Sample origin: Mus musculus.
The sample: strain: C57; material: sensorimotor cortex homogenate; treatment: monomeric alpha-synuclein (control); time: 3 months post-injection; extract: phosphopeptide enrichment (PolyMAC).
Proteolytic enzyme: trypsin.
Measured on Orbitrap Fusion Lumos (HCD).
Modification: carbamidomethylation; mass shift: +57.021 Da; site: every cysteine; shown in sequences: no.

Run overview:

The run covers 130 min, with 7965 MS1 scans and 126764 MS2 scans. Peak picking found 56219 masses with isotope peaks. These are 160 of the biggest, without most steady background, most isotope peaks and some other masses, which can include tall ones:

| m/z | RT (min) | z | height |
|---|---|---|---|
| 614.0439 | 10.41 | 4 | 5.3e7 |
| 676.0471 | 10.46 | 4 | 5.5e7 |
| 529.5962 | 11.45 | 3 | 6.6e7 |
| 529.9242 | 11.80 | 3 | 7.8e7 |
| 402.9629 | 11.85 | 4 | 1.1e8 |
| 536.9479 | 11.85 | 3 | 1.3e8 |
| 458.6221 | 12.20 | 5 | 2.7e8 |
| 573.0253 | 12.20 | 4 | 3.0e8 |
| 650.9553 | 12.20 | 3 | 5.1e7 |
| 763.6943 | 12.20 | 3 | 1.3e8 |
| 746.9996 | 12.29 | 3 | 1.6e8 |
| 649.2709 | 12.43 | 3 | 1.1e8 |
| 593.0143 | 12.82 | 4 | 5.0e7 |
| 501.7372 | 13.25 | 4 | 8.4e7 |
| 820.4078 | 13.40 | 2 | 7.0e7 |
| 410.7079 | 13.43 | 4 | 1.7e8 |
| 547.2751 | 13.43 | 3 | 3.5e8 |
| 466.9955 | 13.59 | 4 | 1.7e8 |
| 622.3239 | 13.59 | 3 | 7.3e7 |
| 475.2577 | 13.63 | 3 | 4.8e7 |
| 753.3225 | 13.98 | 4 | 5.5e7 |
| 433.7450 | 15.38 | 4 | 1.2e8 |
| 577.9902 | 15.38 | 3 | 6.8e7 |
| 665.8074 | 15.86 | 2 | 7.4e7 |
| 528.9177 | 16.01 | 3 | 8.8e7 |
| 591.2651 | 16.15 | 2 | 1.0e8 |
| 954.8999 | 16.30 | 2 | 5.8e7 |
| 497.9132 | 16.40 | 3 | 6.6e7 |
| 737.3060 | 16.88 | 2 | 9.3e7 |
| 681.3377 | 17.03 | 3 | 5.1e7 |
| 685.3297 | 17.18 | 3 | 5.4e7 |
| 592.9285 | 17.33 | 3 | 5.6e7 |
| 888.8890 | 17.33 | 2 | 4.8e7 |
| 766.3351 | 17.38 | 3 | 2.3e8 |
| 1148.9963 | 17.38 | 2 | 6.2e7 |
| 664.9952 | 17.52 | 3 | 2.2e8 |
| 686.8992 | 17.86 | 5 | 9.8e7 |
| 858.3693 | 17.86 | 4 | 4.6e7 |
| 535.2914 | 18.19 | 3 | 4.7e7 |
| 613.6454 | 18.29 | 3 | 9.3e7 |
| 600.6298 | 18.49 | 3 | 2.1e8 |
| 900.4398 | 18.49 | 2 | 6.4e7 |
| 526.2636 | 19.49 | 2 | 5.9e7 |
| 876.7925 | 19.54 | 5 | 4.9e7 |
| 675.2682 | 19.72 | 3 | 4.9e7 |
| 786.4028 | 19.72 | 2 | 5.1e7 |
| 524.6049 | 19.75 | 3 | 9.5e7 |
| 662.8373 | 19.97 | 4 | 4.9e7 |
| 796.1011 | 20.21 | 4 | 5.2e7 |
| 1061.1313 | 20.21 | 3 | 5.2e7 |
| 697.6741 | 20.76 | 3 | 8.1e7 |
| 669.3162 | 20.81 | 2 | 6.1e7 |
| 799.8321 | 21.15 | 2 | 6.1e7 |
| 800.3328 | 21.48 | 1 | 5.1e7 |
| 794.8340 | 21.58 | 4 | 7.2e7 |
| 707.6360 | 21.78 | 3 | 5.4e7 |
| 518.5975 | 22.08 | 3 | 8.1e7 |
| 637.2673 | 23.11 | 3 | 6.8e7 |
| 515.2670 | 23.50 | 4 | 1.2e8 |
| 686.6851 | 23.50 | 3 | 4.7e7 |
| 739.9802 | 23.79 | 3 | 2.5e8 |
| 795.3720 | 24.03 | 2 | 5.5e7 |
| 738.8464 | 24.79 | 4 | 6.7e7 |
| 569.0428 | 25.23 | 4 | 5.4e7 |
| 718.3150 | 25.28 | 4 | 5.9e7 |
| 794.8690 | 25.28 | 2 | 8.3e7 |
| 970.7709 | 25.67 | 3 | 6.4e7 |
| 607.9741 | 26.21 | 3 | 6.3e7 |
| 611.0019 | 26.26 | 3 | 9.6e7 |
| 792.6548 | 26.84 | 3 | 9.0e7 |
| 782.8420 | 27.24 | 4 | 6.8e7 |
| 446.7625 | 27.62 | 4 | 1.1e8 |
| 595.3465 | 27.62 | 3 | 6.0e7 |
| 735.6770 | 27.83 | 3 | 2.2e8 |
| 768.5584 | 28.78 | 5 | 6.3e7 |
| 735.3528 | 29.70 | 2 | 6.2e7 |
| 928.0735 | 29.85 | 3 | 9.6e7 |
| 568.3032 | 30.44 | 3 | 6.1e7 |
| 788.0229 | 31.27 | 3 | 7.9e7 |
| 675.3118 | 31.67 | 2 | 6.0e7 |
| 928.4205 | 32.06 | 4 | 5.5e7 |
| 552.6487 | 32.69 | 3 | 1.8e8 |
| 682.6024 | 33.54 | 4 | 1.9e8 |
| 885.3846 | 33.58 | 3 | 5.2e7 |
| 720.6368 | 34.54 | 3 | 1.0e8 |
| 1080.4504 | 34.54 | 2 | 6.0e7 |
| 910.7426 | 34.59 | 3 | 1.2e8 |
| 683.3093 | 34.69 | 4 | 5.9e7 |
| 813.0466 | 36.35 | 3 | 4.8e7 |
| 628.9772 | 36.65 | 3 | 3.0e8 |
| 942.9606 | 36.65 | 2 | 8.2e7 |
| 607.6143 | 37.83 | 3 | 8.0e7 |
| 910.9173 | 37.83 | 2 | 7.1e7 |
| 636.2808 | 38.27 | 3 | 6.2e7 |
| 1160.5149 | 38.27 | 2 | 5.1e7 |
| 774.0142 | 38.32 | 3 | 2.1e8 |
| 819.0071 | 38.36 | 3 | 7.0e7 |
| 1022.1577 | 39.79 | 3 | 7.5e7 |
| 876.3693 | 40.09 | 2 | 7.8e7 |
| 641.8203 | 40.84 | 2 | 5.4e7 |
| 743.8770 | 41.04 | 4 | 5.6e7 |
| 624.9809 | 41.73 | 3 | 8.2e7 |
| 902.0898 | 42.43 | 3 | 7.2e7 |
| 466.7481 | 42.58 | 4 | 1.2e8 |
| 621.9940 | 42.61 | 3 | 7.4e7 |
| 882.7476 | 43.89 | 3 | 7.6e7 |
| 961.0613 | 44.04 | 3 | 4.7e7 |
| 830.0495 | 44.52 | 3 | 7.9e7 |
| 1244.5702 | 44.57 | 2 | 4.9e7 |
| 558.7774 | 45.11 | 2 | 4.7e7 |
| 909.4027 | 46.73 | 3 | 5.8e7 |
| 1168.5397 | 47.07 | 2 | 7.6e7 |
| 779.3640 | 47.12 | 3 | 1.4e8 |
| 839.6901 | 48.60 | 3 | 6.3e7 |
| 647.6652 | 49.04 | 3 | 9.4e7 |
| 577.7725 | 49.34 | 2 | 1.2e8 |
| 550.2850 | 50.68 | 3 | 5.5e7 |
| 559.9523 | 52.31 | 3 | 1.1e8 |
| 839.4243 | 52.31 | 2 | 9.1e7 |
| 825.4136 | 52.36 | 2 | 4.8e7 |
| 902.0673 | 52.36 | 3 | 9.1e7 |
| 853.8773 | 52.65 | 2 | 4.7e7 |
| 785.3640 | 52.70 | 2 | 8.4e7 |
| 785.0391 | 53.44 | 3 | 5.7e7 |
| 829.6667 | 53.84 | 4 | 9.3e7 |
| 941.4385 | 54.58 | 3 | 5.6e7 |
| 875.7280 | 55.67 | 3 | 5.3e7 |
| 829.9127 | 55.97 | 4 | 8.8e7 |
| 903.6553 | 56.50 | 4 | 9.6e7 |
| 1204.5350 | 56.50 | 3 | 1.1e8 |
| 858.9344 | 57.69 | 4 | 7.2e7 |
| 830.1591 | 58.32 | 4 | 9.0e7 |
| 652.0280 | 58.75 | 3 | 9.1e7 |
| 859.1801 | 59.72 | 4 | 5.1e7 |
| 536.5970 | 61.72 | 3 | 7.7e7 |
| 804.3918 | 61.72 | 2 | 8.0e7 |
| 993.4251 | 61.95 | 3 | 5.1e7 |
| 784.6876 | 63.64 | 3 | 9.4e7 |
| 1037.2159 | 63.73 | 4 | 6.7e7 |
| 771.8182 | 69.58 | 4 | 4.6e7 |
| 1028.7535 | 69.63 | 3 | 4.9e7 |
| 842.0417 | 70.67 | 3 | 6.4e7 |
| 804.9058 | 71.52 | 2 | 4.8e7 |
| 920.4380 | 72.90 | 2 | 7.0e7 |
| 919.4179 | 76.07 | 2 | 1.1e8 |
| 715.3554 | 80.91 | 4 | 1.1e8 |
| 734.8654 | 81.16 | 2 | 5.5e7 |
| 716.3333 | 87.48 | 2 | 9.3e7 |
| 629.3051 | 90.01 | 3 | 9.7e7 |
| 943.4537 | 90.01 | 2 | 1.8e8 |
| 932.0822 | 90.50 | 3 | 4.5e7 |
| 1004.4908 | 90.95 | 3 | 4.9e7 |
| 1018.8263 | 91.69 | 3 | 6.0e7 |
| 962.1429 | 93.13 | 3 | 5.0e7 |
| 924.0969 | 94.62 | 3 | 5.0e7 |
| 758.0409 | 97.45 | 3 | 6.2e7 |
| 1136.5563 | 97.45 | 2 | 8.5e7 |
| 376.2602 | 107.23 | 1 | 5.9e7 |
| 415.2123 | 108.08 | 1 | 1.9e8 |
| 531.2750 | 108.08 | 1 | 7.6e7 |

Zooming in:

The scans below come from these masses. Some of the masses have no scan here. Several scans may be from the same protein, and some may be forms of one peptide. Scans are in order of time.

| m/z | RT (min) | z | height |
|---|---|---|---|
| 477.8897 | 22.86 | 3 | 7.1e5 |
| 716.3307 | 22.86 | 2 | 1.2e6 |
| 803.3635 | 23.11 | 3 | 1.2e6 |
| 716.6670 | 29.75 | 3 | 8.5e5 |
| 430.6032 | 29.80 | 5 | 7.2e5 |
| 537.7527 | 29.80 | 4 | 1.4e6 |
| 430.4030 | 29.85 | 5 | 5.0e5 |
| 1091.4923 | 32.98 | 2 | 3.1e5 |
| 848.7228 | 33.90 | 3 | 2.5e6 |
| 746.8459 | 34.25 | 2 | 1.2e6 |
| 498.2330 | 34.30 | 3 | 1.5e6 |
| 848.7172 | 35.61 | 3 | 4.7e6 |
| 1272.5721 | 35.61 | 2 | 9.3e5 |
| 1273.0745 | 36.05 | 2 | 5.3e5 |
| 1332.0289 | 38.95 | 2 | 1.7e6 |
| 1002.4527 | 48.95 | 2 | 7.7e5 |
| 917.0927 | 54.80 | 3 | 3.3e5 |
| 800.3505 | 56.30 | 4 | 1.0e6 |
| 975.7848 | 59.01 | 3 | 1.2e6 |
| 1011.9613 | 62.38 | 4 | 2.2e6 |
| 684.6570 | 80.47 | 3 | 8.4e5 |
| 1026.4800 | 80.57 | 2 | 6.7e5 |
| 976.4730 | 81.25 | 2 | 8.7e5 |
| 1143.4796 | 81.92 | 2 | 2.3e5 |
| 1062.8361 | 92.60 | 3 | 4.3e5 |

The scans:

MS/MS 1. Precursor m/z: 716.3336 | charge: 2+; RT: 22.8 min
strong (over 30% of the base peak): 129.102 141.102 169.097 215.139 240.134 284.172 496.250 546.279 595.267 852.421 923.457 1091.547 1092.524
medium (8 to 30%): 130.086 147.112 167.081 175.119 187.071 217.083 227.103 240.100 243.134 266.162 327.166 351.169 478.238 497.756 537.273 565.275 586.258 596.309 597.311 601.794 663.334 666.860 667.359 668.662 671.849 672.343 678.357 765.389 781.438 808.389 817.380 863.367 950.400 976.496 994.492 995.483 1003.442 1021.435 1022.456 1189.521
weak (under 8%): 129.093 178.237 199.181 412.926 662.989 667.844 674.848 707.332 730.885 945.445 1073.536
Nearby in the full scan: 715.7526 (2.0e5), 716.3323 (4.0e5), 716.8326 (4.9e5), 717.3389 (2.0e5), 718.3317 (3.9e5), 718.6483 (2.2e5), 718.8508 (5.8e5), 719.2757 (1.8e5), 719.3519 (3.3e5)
Sequence: LEPAASSLS(ph)PDHK
Confidence: 99%
Source protein: PALM2-AKAP2 fusion protein (Pakap, O54931)
Peak annotations:
129.10	y1-H2O
130.09	y1-NH3
141.10	internal PA-CO
147.11	y1
169.10	internal PA
215.14	a2
227.10	internal EP
240.13	internal PAA
243.13	b2
266.16	y2-H2O
284.17	y2
327.17	internal PAAS
478.24	y4-H2O
496.25	y4
497.76	y10-H3PO4 2+
546.28	y11-H3PO4 2+
565.28	y5-H3PO4
586.26	y11-H2O 2+
595.27	y11 2+
678.36	y6-H3PO4
707.33	precursor-H2O 2+
765.39	y7-H3PO4
852.42	y8-H3PO4
863.37	y7
923.46	y9-H3PO4
950.40	y8
994.49	y10-H3PO4
1021.44	y9
1091.55	y11-H3PO4
1189.52	y11

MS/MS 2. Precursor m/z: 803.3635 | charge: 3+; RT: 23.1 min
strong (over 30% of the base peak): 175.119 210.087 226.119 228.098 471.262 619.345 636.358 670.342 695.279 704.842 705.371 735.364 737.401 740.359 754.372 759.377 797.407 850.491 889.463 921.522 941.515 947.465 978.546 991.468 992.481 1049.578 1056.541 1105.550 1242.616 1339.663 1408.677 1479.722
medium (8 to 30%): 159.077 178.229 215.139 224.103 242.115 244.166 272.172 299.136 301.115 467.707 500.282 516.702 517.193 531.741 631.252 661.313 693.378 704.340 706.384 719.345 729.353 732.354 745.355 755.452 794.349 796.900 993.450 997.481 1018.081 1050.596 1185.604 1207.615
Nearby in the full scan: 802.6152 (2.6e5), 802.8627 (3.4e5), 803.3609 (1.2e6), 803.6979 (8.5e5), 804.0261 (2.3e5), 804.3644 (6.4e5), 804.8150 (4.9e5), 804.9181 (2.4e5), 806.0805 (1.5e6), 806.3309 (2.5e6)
Sequence: S(ph)HSRQAS(ph)TDAGTAGALTPQHVR
Confidence: 25%
Alternatives: S(ph)HSRQAST(ph)DAGTAGALTPQHVR [25%]; S(ph)HS(ph)RQASTDAGTAGALTPQHVR [25%]
These differ only in where the modification sits.
Source protein: Transcriptional coactivator YAP1 (Yap1, P46938), if the peptide is right
Peak annotations for the leading candidate:
175.12	y1
516.70	b9-H3PO4 2+
631.25	b12-H3PO4 2+
636.36	y5
695.28	b14-H3PO4 2+
737.40	y6
850.49	y7
921.52	y8
978.55	y9
1049.58	y10

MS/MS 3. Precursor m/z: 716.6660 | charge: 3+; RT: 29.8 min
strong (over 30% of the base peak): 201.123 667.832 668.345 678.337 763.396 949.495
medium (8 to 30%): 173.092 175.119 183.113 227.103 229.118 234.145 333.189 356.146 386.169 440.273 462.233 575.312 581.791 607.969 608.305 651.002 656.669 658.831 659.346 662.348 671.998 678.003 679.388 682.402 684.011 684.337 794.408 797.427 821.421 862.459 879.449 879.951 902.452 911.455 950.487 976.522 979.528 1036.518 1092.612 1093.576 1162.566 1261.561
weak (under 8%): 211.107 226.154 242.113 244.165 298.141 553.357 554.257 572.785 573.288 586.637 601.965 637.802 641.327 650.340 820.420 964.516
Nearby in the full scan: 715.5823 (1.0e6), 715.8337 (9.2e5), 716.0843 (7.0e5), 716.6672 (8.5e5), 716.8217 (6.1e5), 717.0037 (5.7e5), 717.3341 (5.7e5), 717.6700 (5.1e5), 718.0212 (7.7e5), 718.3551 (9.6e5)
Sequence: EVSM(ox)DDHKLS(ph)LDELHRK
Confidence: 99%
Source protein: Sodium/potassium-transporting ATPase subunit alpha-1 (Atp1a1, Q8VDN2)
Peak annotations:
201.12	a2
211.11	b2-H2O
229.12	b2
298.14	b3-H2O
333.19	y5-NH3 2+
440.27	y3
553.36	y4
679.39	y11-H3PO4 2+
682.40	y5
684.01	precursor-H3PO4 3+
794.41	y13-H3PO4 2+
797.43	y6
911.46	y15-H3PO4 2+
979.53	y8-H3PO4
1092.61	y9-H3PO4

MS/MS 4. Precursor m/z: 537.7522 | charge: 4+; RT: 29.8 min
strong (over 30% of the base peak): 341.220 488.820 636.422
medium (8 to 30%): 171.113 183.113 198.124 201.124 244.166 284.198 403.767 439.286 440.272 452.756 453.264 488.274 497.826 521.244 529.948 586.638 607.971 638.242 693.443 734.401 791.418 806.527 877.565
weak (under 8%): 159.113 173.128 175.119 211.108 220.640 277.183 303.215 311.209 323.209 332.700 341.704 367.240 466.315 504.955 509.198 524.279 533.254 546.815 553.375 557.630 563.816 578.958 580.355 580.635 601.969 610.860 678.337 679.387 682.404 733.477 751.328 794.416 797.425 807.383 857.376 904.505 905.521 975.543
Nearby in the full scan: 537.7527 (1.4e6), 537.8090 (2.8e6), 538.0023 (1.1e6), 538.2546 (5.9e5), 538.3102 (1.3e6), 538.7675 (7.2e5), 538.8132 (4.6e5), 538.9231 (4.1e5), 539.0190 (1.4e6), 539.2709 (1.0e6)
The same neutral mass as scan 3, in a different charge state and at about the same time. Recurring here: that scan's y3, y5 and y6.
Sequence: EVSM(ox)DDHKLS(ph)LDELHRK
Confidence: 90%
Source protein: Sodium/potassium-transporting ATPase subunit alpha-1 (Atp1a1, Q8VDN2)
Peak annotations:
201.12	a2
211.11	b2-H2O
220.64	y3 2+
277.18	y4 2+
303.22	y2
332.70	y5-H2O 2+
341.70	y5 2+
440.27	y3
533.25	precursor-H2O 4+
546.82	y9-H3PO4 2+
610.86	y10-H3PO4 2+
679.39	y11-H3PO4 2+
682.40	y5
794.42	y13-H3PO4 2+
797.43	y6

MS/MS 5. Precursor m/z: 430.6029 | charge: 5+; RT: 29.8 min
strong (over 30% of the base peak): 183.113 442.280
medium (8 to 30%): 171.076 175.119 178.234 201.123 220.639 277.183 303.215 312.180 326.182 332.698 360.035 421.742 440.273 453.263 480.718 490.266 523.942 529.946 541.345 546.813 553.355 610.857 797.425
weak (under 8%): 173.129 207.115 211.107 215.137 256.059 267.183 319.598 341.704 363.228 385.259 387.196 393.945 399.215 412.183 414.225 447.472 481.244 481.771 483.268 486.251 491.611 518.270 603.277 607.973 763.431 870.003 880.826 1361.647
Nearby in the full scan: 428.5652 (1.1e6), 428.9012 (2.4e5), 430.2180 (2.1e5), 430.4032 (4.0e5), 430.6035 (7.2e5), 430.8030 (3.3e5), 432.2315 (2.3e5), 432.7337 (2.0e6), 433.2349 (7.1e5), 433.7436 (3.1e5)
Sequence: EVSM(ox)DDHKLS(ph)LDELHRK selected as M+1
Confidence: 85%
Source protein: Sodium/potassium-transporting ATPase subunit alpha-1 (Atp1a1, Q8VDN2)
Peak annotations:
201.12	a2
211.11	b2-H2O
220.64	y3 2+
277.18	y4 2+
303.22	y2
332.70	y5-H2O 2+
341.70	y5 2+
399.22	y6 2+
440.27	y3
490.27	y8-H3PO4 2+
546.81	y9-H3PO4 2+
553.36	y4
610.86	y10-H3PO4 2+
797.43	y6

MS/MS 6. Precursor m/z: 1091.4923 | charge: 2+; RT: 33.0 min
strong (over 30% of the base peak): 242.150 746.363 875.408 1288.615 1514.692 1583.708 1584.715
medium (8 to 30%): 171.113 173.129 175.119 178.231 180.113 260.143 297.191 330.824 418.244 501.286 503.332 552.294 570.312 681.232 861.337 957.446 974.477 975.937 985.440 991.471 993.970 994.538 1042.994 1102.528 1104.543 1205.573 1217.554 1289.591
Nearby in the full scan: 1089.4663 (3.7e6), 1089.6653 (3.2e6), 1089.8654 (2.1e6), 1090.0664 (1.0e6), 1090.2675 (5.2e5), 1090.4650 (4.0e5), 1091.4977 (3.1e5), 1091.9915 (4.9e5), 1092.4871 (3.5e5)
Sequence: VAAMKS(ph)PEADQVEPACGVSR
Confidence: 99%
Source protein: Protein FAM110B (Fam110b, Q8C739)
Peak annotations:
171.11	b2
175.12	y1
242.15	b3
260.14	internal MK
418.24	y4
501.29	b5
570.31	b6-H3PO4
746.36	y7
875.41	y8
957.45	y9-NH3
974.48	y9
1102.53	y10
1217.55	y11
1288.62	y12
1514.69	y14
1583.71	y15-H3PO4
1584.72	y15-H3PO4 isotope

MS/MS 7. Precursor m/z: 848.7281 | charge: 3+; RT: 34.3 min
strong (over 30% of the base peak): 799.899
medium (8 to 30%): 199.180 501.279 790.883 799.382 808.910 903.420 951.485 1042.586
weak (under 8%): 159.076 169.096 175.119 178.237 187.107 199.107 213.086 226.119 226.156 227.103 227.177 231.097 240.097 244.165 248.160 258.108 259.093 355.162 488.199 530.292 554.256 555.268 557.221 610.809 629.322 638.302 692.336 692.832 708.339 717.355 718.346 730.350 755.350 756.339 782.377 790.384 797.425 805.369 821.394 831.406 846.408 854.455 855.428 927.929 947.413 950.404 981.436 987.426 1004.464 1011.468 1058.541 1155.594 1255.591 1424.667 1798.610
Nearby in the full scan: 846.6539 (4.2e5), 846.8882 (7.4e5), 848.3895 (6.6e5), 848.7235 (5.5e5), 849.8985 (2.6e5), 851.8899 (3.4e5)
Sequence: IISANGCKVDNSS(ph)LTGESEPQTR selected as M+1
Confidence: 45%
Alternatives: IISANGCKVDNS(ph)SLTGESEPQTR selected as M+1 [40%]
These differ only in where the modification sits.
Source protein: Sodium/potassium-transporting ATPase subunit alpha-1 (Atp1a1, Q8VDN2)
Peak annotations for the leading candidate:
175.12	y1
199.18	a2
227.18	b2
501.28	y4
717.36	y6
846.41	y7
903.42	y8
987.43	y9-NH3
1004.46	y9
1058.54	b10

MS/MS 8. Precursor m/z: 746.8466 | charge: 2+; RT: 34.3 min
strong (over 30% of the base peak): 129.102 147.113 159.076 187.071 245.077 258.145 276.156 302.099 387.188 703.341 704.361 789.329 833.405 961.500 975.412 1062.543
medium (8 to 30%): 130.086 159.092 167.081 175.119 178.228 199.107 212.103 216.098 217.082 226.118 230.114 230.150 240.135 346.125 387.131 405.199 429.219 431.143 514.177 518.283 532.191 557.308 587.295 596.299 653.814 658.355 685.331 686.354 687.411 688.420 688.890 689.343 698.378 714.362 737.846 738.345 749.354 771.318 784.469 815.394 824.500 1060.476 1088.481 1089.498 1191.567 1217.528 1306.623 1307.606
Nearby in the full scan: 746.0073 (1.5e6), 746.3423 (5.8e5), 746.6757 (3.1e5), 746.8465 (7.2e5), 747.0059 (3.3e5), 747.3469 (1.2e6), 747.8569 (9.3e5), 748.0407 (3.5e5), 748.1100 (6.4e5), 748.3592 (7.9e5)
Sequence: DADETKEWIEEK
Confidence: 99%
Source protein: Spectrin alpha chain, non-erythrocytic 1 (Sptan1, P16546)
Peak annotations:
129.10	y1-H2O
130.09	y1-NH3
147.11	y1
159.08	a2
159.09	W immonium
187.07	b2
217.08	internal DE-CO
230.15	internal TK
245.08	internal DE
258.15	y2-H2O
276.16	y2
302.10	b3
346.13	internal DET
387.19	y3-H2O
405.20	y3
431.14	b4
514.18	b5-H2O
518.28	y4
532.19	b5
557.31	internal KEWI
587.30	y9-H2O 2+
596.30	y9 2+
653.81	y10 2+
686.35	y5-H2O
704.36	y5
737.85	precursor-H2O 2+
738.35	precursor-H2O 2+ isotope
771.32	b7-H2O
789.33	b7
815.39	y6-H2O
833.41	y6
961.50	y7
975.41	b8
1062.54	y8
1088.48	b9
1217.53	b10
1306.62	y10

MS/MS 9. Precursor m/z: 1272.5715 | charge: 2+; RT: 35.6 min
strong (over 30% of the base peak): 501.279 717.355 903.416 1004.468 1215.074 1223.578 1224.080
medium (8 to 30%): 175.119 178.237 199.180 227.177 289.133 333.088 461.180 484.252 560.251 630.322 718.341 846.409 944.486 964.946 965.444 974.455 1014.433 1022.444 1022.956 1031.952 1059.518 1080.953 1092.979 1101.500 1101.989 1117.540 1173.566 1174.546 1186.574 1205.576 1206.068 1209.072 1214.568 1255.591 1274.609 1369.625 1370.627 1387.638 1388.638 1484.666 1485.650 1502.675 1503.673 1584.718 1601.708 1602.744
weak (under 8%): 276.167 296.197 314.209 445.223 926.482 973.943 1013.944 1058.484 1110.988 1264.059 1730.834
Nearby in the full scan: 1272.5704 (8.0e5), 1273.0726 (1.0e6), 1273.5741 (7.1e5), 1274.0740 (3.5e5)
Sequence: IISAN(deam)GCKVDNS(ph)SLTGESEPQTR
Confidence: 90%
Source protein: Sodium/potassium-transporting ATPase subunit alpha-1 (Atp1a1, Q8VDN2)
Peak annotations:
175.12	y1
199.18	a2
227.18	b2
276.17	y2
289.13	internal CK
296.20	b3-H2O
314.21	b3
333.09	internal N(deam)GC
445.22	internal GCKV
461.18	internal N(deam)GCK
484.25	y4-NH3
501.28	y4
630.32	y5
717.36	y6
846.41	y7
903.42	y8
926.48	b9-H2O
944.49	b9
973.94	y18-H3PO4 2+
1004.47	y9
1013.94	y18-H2O 2+
1014.43	y18-NH3 2+
1022.44	b19 2+
1059.52	b10
1117.54	y10
1173.57	b11
1186.57	y11-H2O
1223.58	precursor-H3PO4 2+
1224.08	precursor-H3PO4 2+ isotope
1264.06	precursor-NH3 2+
1387.64	y13-H3PO4
1388.64	y13-H3PO4 isotope
1485.65	y13
1502.68	y14-H3PO4
1503.67	y14-H3PO4 isotope

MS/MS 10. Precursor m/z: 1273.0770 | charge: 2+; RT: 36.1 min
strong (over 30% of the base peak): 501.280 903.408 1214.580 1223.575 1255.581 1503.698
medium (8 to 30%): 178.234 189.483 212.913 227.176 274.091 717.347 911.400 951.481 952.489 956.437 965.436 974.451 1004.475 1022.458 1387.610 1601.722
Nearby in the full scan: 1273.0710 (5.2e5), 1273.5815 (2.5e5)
Sequence: IISANGCKVDNSS(ph)LTGESEPQTR selected as M+2
Confidence: 30%
Alternatives: IISANGCKVDNS(ph)SLTGESEPQTR selected as M+2 [25%]; IIS(ph)AN(deam)GCKVDNSSLTGESEPQTR selected as M+1 [15%]; IIS(ph)ANGCKVDNSSLTGESEPQTR selected as M+2 [10%]
Source protein: Sodium/potassium-transporting ATPase subunit alpha-1 (Atp1a1, Q8VDN2)
Peak annotations for the leading candidate:
227.18	b2
501.28	y4
717.35	y6
903.41	y8
1004.48	y9
1601.72	y15-H3PO4

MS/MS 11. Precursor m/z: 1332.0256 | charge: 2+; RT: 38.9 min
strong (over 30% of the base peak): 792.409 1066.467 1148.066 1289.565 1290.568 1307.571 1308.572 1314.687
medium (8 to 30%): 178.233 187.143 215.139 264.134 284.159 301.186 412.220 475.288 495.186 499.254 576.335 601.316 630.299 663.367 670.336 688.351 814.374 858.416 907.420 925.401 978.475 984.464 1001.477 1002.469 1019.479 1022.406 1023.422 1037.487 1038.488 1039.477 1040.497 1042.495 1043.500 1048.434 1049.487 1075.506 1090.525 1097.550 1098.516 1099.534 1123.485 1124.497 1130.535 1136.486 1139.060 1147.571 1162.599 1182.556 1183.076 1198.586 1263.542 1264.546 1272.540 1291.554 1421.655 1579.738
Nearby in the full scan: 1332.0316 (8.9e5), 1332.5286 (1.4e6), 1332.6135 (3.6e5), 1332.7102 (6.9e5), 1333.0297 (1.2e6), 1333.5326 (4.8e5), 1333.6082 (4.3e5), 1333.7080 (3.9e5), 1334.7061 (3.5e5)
Sequence: unknown

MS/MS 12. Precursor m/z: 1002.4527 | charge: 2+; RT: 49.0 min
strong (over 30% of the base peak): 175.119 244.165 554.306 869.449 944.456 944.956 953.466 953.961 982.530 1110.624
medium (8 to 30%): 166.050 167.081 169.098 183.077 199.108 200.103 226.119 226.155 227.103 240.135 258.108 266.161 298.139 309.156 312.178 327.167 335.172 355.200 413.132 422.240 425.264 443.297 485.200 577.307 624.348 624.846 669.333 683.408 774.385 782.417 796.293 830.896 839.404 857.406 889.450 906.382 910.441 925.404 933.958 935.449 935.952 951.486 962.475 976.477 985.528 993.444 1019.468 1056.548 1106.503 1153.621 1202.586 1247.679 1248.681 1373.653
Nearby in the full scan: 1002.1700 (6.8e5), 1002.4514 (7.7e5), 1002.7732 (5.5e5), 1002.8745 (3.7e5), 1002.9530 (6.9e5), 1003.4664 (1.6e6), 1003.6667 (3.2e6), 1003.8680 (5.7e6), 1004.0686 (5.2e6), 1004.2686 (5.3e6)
Sequence: EVS(ph)MDDHKLSLDELHR
Confidence: 99%
Source protein: Sodium/potassium-transporting ATPase subunit alpha-1 (Atp1a1, Q8VDN2)
Peak annotations:
175.12	y1
298.14	b3-H3PO4
312.18	y2
425.26	y3
554.31	y4
624.35	y10 2+
624.85	y10 2+ isotope
669.33	y5
782.42	y6
796.29	b7-H3PO4
839.40	y14-H3PO4 2+
869.45	y7
906.38	b15-H2O 2+
953.47	precursor-H3PO4 2+
953.96	precursor-H3PO4 2+ isotope
982.53	y8
993.44	precursor-H2O 2+
1110.62	y9
1247.68	y10
1248.68	y10 isotope

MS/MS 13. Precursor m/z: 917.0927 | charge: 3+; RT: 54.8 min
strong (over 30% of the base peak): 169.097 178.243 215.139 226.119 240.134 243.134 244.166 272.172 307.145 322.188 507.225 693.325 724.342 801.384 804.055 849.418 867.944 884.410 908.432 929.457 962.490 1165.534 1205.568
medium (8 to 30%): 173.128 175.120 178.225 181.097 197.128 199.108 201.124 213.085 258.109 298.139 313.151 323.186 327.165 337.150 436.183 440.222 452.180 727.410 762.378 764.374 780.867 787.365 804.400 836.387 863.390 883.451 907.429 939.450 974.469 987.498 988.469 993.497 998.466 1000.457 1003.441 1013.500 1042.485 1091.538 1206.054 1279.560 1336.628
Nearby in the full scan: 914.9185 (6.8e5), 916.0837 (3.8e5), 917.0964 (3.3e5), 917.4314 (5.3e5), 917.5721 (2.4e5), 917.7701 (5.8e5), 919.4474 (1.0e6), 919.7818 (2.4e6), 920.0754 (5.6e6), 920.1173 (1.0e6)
Sequence: LEPAASSLS(ph)PDHKNMEIGVSVAECK
Confidence: 65%
Alternatives: LEPAAS(ph)SLSPDHKNMEIGVSVAECK [20%]; LEPAASS(ph)LSPDHKNMEIGVSVAECK [15%]
These differ only in where the modification sits.
Source protein: PALM2-AKAP2 fusion protein (Pakap, O54931)
Peak annotations for the leading candidate:
215.14	a2
240.13	internal PAA
243.13	b2
298.14	internal EPA
307.15	y2
327.17	internal PAAS
436.18	y3
507.23	y4
693.33	y6
724.34	y13-NH3 2+
780.87	b15-H3PO4 2+
801.38	y14 2+
836.39	y23 3+
849.42	y8
907.43	y16 2+
962.49	y9
998.47	y18-H3PO4 2+
1091.54	y10
1205.57	y11-NH3
1336.63	y12

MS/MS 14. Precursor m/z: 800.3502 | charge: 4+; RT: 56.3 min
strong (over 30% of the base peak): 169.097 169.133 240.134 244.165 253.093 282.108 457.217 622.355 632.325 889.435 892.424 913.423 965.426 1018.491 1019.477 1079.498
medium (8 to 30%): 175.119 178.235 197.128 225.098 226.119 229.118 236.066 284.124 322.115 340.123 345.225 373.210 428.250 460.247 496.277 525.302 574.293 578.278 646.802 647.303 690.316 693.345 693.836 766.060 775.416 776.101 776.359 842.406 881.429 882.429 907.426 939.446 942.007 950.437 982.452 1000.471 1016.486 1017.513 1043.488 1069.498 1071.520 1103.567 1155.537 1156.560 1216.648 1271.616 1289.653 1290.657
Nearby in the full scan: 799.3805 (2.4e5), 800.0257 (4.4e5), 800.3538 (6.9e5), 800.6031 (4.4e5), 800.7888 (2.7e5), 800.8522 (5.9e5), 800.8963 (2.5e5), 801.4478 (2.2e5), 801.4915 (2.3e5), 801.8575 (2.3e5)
Sequence: DHSSPFYS(ph)PSHNGLLADHHESLDNDVAR selected as M+1
Confidence: 35%
Alternatives: DHSS(ph)PFYSPSHNGLLADHHESLDNDVAR selected as M+1 [20%]; DHSSPFY(ph)SPSHNGLLADHHESLDNDVAR selected as M+1 [20%]; DHSS(ph)PFYSPSHN(deam)GLLADHHESLDNDVAR [10%]
Source protein: PALM2-AKAP2 fusion protein (Pakap, O54931)
Peak annotations for the leading candidate:
175.12	y1
225.10	a2
253.09	b2
322.12	b3-H2O
340.12	b3
345.23	y3
460.25	y4
574.29	y5
578.28	y10 2+
646.80	y11 2+
647.30	y11 2+ isotope
881.43	y16 2+
889.44	y8
1000.47	y9-H2O
1155.54	y10

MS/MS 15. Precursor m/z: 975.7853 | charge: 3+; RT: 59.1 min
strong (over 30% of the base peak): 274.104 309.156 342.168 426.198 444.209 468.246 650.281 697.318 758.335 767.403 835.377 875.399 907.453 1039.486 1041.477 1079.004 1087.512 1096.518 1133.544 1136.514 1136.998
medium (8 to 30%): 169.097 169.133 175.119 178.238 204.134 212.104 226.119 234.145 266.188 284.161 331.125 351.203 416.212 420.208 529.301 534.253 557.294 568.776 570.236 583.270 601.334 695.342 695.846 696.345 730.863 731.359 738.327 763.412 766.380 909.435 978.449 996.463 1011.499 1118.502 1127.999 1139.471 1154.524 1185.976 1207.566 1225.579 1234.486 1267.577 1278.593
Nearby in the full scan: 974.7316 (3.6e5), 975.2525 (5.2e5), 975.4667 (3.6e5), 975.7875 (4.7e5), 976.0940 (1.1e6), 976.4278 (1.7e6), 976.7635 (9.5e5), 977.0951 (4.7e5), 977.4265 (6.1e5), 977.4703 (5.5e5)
Sequence: TSLPQHVM(ox)EPPVGAAAAGTSGS(ph)SLDSFSK
Confidence: 45%
Alternatives: TSLPQHVM(ox)EPPVGAAAAGTSGSS(ph)LDSFSK [35%]; TSLPQHVM(ox)EPPVGAAAAGTS(ph)GSSLDSFSK [15%]
These differ only in where the modification sits.
Source protein: Proline-rich transmembrane protein 3 (Prrt3, Q6PE13)
Peak annotations for the leading candidate:
234.15	y2
284.16	b3-H2O
351.20	internal PPVG
468.25	y4
568.78	b10 2+
583.27	y5
695.34	b13 2+
695.85	b13 2+ isotope
696.35	y6
730.86	b14 2+
731.36	b14 2+ isotope
738.33	internal PQHVM(ox)E
763.41	b7
766.38	b15 2+
875.40	y26 3+
907.45	b19-H2O 2+
909.44	y9-H3PO4
996.46	y10-H3PO4
1039.49	b9
1154.52	y12-H3PO4
1225.58	y13-H3PO4
1234.49	y12-H2O

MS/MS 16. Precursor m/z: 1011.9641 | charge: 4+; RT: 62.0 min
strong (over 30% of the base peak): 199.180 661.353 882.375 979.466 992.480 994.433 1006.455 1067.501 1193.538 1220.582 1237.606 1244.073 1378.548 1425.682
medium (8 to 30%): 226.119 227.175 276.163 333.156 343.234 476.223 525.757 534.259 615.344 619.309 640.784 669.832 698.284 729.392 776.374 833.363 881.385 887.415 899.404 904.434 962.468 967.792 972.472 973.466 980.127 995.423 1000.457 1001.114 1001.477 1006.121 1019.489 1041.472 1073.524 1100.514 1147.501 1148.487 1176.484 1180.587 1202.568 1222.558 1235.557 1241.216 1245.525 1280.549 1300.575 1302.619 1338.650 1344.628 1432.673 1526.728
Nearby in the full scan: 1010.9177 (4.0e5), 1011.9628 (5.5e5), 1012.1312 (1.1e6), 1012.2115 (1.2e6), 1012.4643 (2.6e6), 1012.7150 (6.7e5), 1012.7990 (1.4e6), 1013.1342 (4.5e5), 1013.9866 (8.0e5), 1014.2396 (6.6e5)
Sequence: IISANGCKVDNSSLTGESEPQTRS(ph)PDFTNENPLETR selected as M+1
Confidence: 75%
Alternatives: IISANGCKVDNSSLTGESEPQT(ph)RSPDFTNENPLETR selected as M+1 [10%]
These differ only in where the modification sits.
Source protein: Sodium/potassium-transporting ATPase subunit alpha-1 (Atp1a1, Q8VDN2)
Peak annotations for the leading candidate:
199.18	a2
227.18	b2
276.16	y2
615.34	y5
729.39	y6
972.47	y8
992.48	y17-H3PO4 2+
1041.47	y17 2+
1073.52	y9
1100.51	y19-H3PO4 2+
1193.54	y21-H3PO4 2+
1202.57	y10-H2O
1220.58	y10
1244.07	y22-H3PO4 2+
1432.67	y12

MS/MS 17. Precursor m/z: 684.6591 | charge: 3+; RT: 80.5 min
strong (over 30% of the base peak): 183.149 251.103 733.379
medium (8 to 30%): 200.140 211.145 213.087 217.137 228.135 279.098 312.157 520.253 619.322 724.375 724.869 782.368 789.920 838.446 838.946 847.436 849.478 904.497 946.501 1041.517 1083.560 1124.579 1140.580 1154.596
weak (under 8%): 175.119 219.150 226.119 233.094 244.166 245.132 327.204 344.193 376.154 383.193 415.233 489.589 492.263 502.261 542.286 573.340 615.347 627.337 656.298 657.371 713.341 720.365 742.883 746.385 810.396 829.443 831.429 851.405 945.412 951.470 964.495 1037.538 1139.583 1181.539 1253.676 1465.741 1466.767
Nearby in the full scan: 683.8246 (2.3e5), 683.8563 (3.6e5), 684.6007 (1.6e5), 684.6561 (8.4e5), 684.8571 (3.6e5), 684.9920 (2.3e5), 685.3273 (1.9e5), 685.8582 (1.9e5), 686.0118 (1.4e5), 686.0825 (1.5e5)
Sequence: DYPLPDVAHVTMLSAS(ph)QK
Confidence: 95%
Source protein: Cytochrome c oxidase subunit 4 isoform 1, mitochondrial (Cox4i1, P19783)
Peak annotations:
183.15	internal PL-CO
211.15	internal PL
213.09	internal PD
217.14	internal ML-CO
245.13	internal ML
251.10	a2
279.10	b2
312.16	internal PDV
344.19	y3-H3PO4
376.15	b3
383.19	internal PDVA
415.23	y4-H3PO4
502.26	y5-H3PO4
520.25	internal PDVAH
542.29	y10-H3PO4 2+
615.35	y6-H3PO4
619.32	internal PDVAHV
627.34	y12-H3PO4 2+
733.38	y14-H3PO4 2+
746.39	y7-H3PO4
782.37	y14 2+
789.92	y15-H3PO4 2+
838.45	y16-H3PO4 2+
838.95	y16-H3PO4 2+ isotope
847.44	y8-H3PO4
945.41	y8
946.50	y9-H3PO4
1083.56	y10-H3PO4
1154.60	y11-H3PO4
1181.54	y10
1253.68	y12-H3PO4
1465.74	y14-H3PO4

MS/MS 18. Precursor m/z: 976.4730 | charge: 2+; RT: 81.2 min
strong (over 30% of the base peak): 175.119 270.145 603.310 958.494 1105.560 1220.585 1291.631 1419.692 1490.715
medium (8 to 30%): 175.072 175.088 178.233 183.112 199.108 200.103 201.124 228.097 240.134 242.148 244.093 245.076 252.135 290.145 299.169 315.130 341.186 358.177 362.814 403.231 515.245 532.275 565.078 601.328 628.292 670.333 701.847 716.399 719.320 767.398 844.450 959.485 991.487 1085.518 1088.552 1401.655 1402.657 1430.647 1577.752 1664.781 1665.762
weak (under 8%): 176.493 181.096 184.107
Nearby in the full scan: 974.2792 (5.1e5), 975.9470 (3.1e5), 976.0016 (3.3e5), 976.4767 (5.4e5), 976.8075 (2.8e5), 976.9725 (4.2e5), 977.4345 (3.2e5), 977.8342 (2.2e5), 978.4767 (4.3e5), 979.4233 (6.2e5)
Sequence: SSLSSAQADFNQLAELDR
Confidence: 99%
Source protein: Spectrin alpha chain, non-erythrocytic 1 (Sptan1, P16546)
Peak annotations:
175.07	b2
175.12	y1
183.11	internal SL-H2O
200.10	internal AQ
201.12	internal SL
242.15	internal QL
270.15	b3-H2O
290.15	y2
315.13	internal QAD
403.23	y3
515.25	b6-H2O
532.28	y4
603.31	y5
716.40	y6
844.45	y7
958.49	y8
1088.55	y9-NH3
1105.56	y9
1220.59	y10
1291.63	y11
1401.66	y12-H2O
1402.66	b14-H2O
1419.69	y12
1490.72	y13
1577.75	y14
1664.78	y15

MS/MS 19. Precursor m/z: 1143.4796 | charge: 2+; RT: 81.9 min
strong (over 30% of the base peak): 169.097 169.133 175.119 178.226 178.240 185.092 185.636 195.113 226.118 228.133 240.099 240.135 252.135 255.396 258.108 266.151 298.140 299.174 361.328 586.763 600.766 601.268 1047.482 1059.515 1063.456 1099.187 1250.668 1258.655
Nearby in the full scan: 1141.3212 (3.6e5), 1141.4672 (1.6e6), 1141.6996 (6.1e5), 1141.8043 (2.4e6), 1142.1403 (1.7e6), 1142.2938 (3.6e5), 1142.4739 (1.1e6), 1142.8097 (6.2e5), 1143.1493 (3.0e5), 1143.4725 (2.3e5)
Sequence: no confident match

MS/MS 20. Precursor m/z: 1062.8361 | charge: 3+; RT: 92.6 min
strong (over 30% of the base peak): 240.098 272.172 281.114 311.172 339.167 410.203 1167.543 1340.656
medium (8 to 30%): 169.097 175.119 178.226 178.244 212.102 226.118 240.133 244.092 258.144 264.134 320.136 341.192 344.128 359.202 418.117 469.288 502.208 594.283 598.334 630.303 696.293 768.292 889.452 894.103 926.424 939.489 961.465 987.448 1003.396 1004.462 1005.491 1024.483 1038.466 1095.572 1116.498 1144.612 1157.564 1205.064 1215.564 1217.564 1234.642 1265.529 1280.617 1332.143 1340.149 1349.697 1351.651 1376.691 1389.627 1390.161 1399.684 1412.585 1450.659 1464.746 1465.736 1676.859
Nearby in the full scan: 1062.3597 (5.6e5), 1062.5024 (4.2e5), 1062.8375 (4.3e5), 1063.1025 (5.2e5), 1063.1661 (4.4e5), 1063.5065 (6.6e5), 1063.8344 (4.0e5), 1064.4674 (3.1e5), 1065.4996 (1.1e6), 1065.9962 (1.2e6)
Sequence: (pyro)-QQVAPMDDETGKELVLALYDYQEKS(ph)PR
Confidence: 99%
Source protein: Spectrin alpha chain, non-erythrocytic 1 (Sptan1, P16546)
Peak annotations:
169.10	internal AP
175.12	y1
212.10	a2
240.10	b2
240.13	internal KE-H2O
258.14	internal KE
272.17	y2
311.17	a3
339.17	b3
341.19	y3-H3PO4
344.13	internal PMD
410.20	b4
469.29	y4-H3PO4
598.33	y5-H3PO4
889.45	y7-H3PO4
961.47	b18 2+
987.45	y7
1004.46	y8-H3PO4
1167.54	y9-H3PO4
1217.56	y20 2+
1265.53	y9
1280.62	y10-H3PO4
1340.15	y23-H3PO4 2+
1351.65	y11-H3PO4
1412.59	b13
1464.75	y12-H3PO4

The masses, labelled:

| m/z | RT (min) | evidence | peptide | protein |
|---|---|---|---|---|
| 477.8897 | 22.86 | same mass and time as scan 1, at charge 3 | LEPAASSLS(ph)PDHK | Pakap |
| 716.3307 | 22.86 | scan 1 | LEPAASSLS(ph)PDHK | Pakap |
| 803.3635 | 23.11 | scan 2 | S(ph)HSRQAS(ph)TDAGTAGALTPQHVR (only a guess) | Yap1, if the peptide is right |
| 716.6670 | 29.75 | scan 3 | EVSM(ox)DDHKLS(ph)LDELHRK | Atp1a1 |
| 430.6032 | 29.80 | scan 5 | EVSM(ox)DDHKLS(ph)LDELHRK selected as M+1 | Atp1a1 |
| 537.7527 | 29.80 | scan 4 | EVSM(ox)DDHKLS(ph)LDELHRK | Atp1a1 |
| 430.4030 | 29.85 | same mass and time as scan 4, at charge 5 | EVSM(ox)DDHKLS(ph)LDELHRK | Atp1a1 |
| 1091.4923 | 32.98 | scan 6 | VAAMKS(ph)PEADQVEPACGVSR | Fam110b |
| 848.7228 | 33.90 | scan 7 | IISANGCKVDNSS(ph)LTGESEPQTR selected as M+1 (site uncertain) | Atp1a1 |
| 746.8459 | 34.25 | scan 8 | DADETKEWIEEK | Sptan1 |
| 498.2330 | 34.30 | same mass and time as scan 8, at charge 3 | DADETKEWIEEK | Sptan1 |
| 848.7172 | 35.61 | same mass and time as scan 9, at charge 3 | IISAN(deam)GCKVDNS(ph)SLTGESEPQTR | Atp1a1 |
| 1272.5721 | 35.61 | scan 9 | IISAN(deam)GCKVDNS(ph)SLTGESEPQTR | Atp1a1 |
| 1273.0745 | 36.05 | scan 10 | IISANGCKVDNSS(ph)LTGESEPQTR selected as M+2 (modification uncertain) | Atp1a1 |
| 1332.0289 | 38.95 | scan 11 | unassigned | - |
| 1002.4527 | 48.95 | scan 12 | EVS(ph)MDDHKLSLDELHR | Atp1a1 |
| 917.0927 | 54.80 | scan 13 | LEPAASSLS(ph)PDHKNMEIGVSVAECK (site uncertain) | Pakap |
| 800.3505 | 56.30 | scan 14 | DHSSPFYS(ph)PSHNGLLADHHESLDNDVAR selected as M+1 (modification uncertain) | Pakap |
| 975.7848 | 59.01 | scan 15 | TSLPQHVM(ox)EPPVGAAAAGTSGS(ph)SLDSFSK (site uncertain) | Prrt3 |
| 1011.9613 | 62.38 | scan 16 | IISANGCKVDNSSLTGESEPQTRS(ph)PDFTNENPLETR selected as M+1 (site uncertain) | Atp1a1 |
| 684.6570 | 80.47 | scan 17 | DYPLPDVAHVTMLSAS(ph)QK | Cox4i1 |
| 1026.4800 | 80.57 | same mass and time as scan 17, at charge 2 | DYPLPDVAHVTMLSAS(ph)QK | Cox4i1 |
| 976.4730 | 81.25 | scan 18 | SSLSSAQADFNQLAELDR | Sptan1 |
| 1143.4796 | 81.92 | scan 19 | unassigned | - |
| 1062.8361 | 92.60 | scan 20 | (pyro)-QQVAPMDDETGKELVLALYDYQEKS(ph)PR | Sptan1 |

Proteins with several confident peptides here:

- Scans 1, 13 and 14: 3 peptides of PALM2-AKAP2 fusion protein (Pakap, O54931). These scans cover residues 183-207 and 220-247 of its 1089 residues.
- Scans 3, 4, 5, 7, 9, 10, 12 and 16: 4 peptides of Sodium/potassium-transporting ATPase subunit alpha-1 (Atp1a1, Q8VDN2). These scans cover residues 38-54 and 205-240 of its 1023 residues.
- Scans 8, 18 and 20: 3 peptides of Spectrin alpha chain, non-erythrocytic 1 (Sptan1, P16546). These scans cover residues 958-984, 1241-1252 and 2138-2155 of its 2472 residues.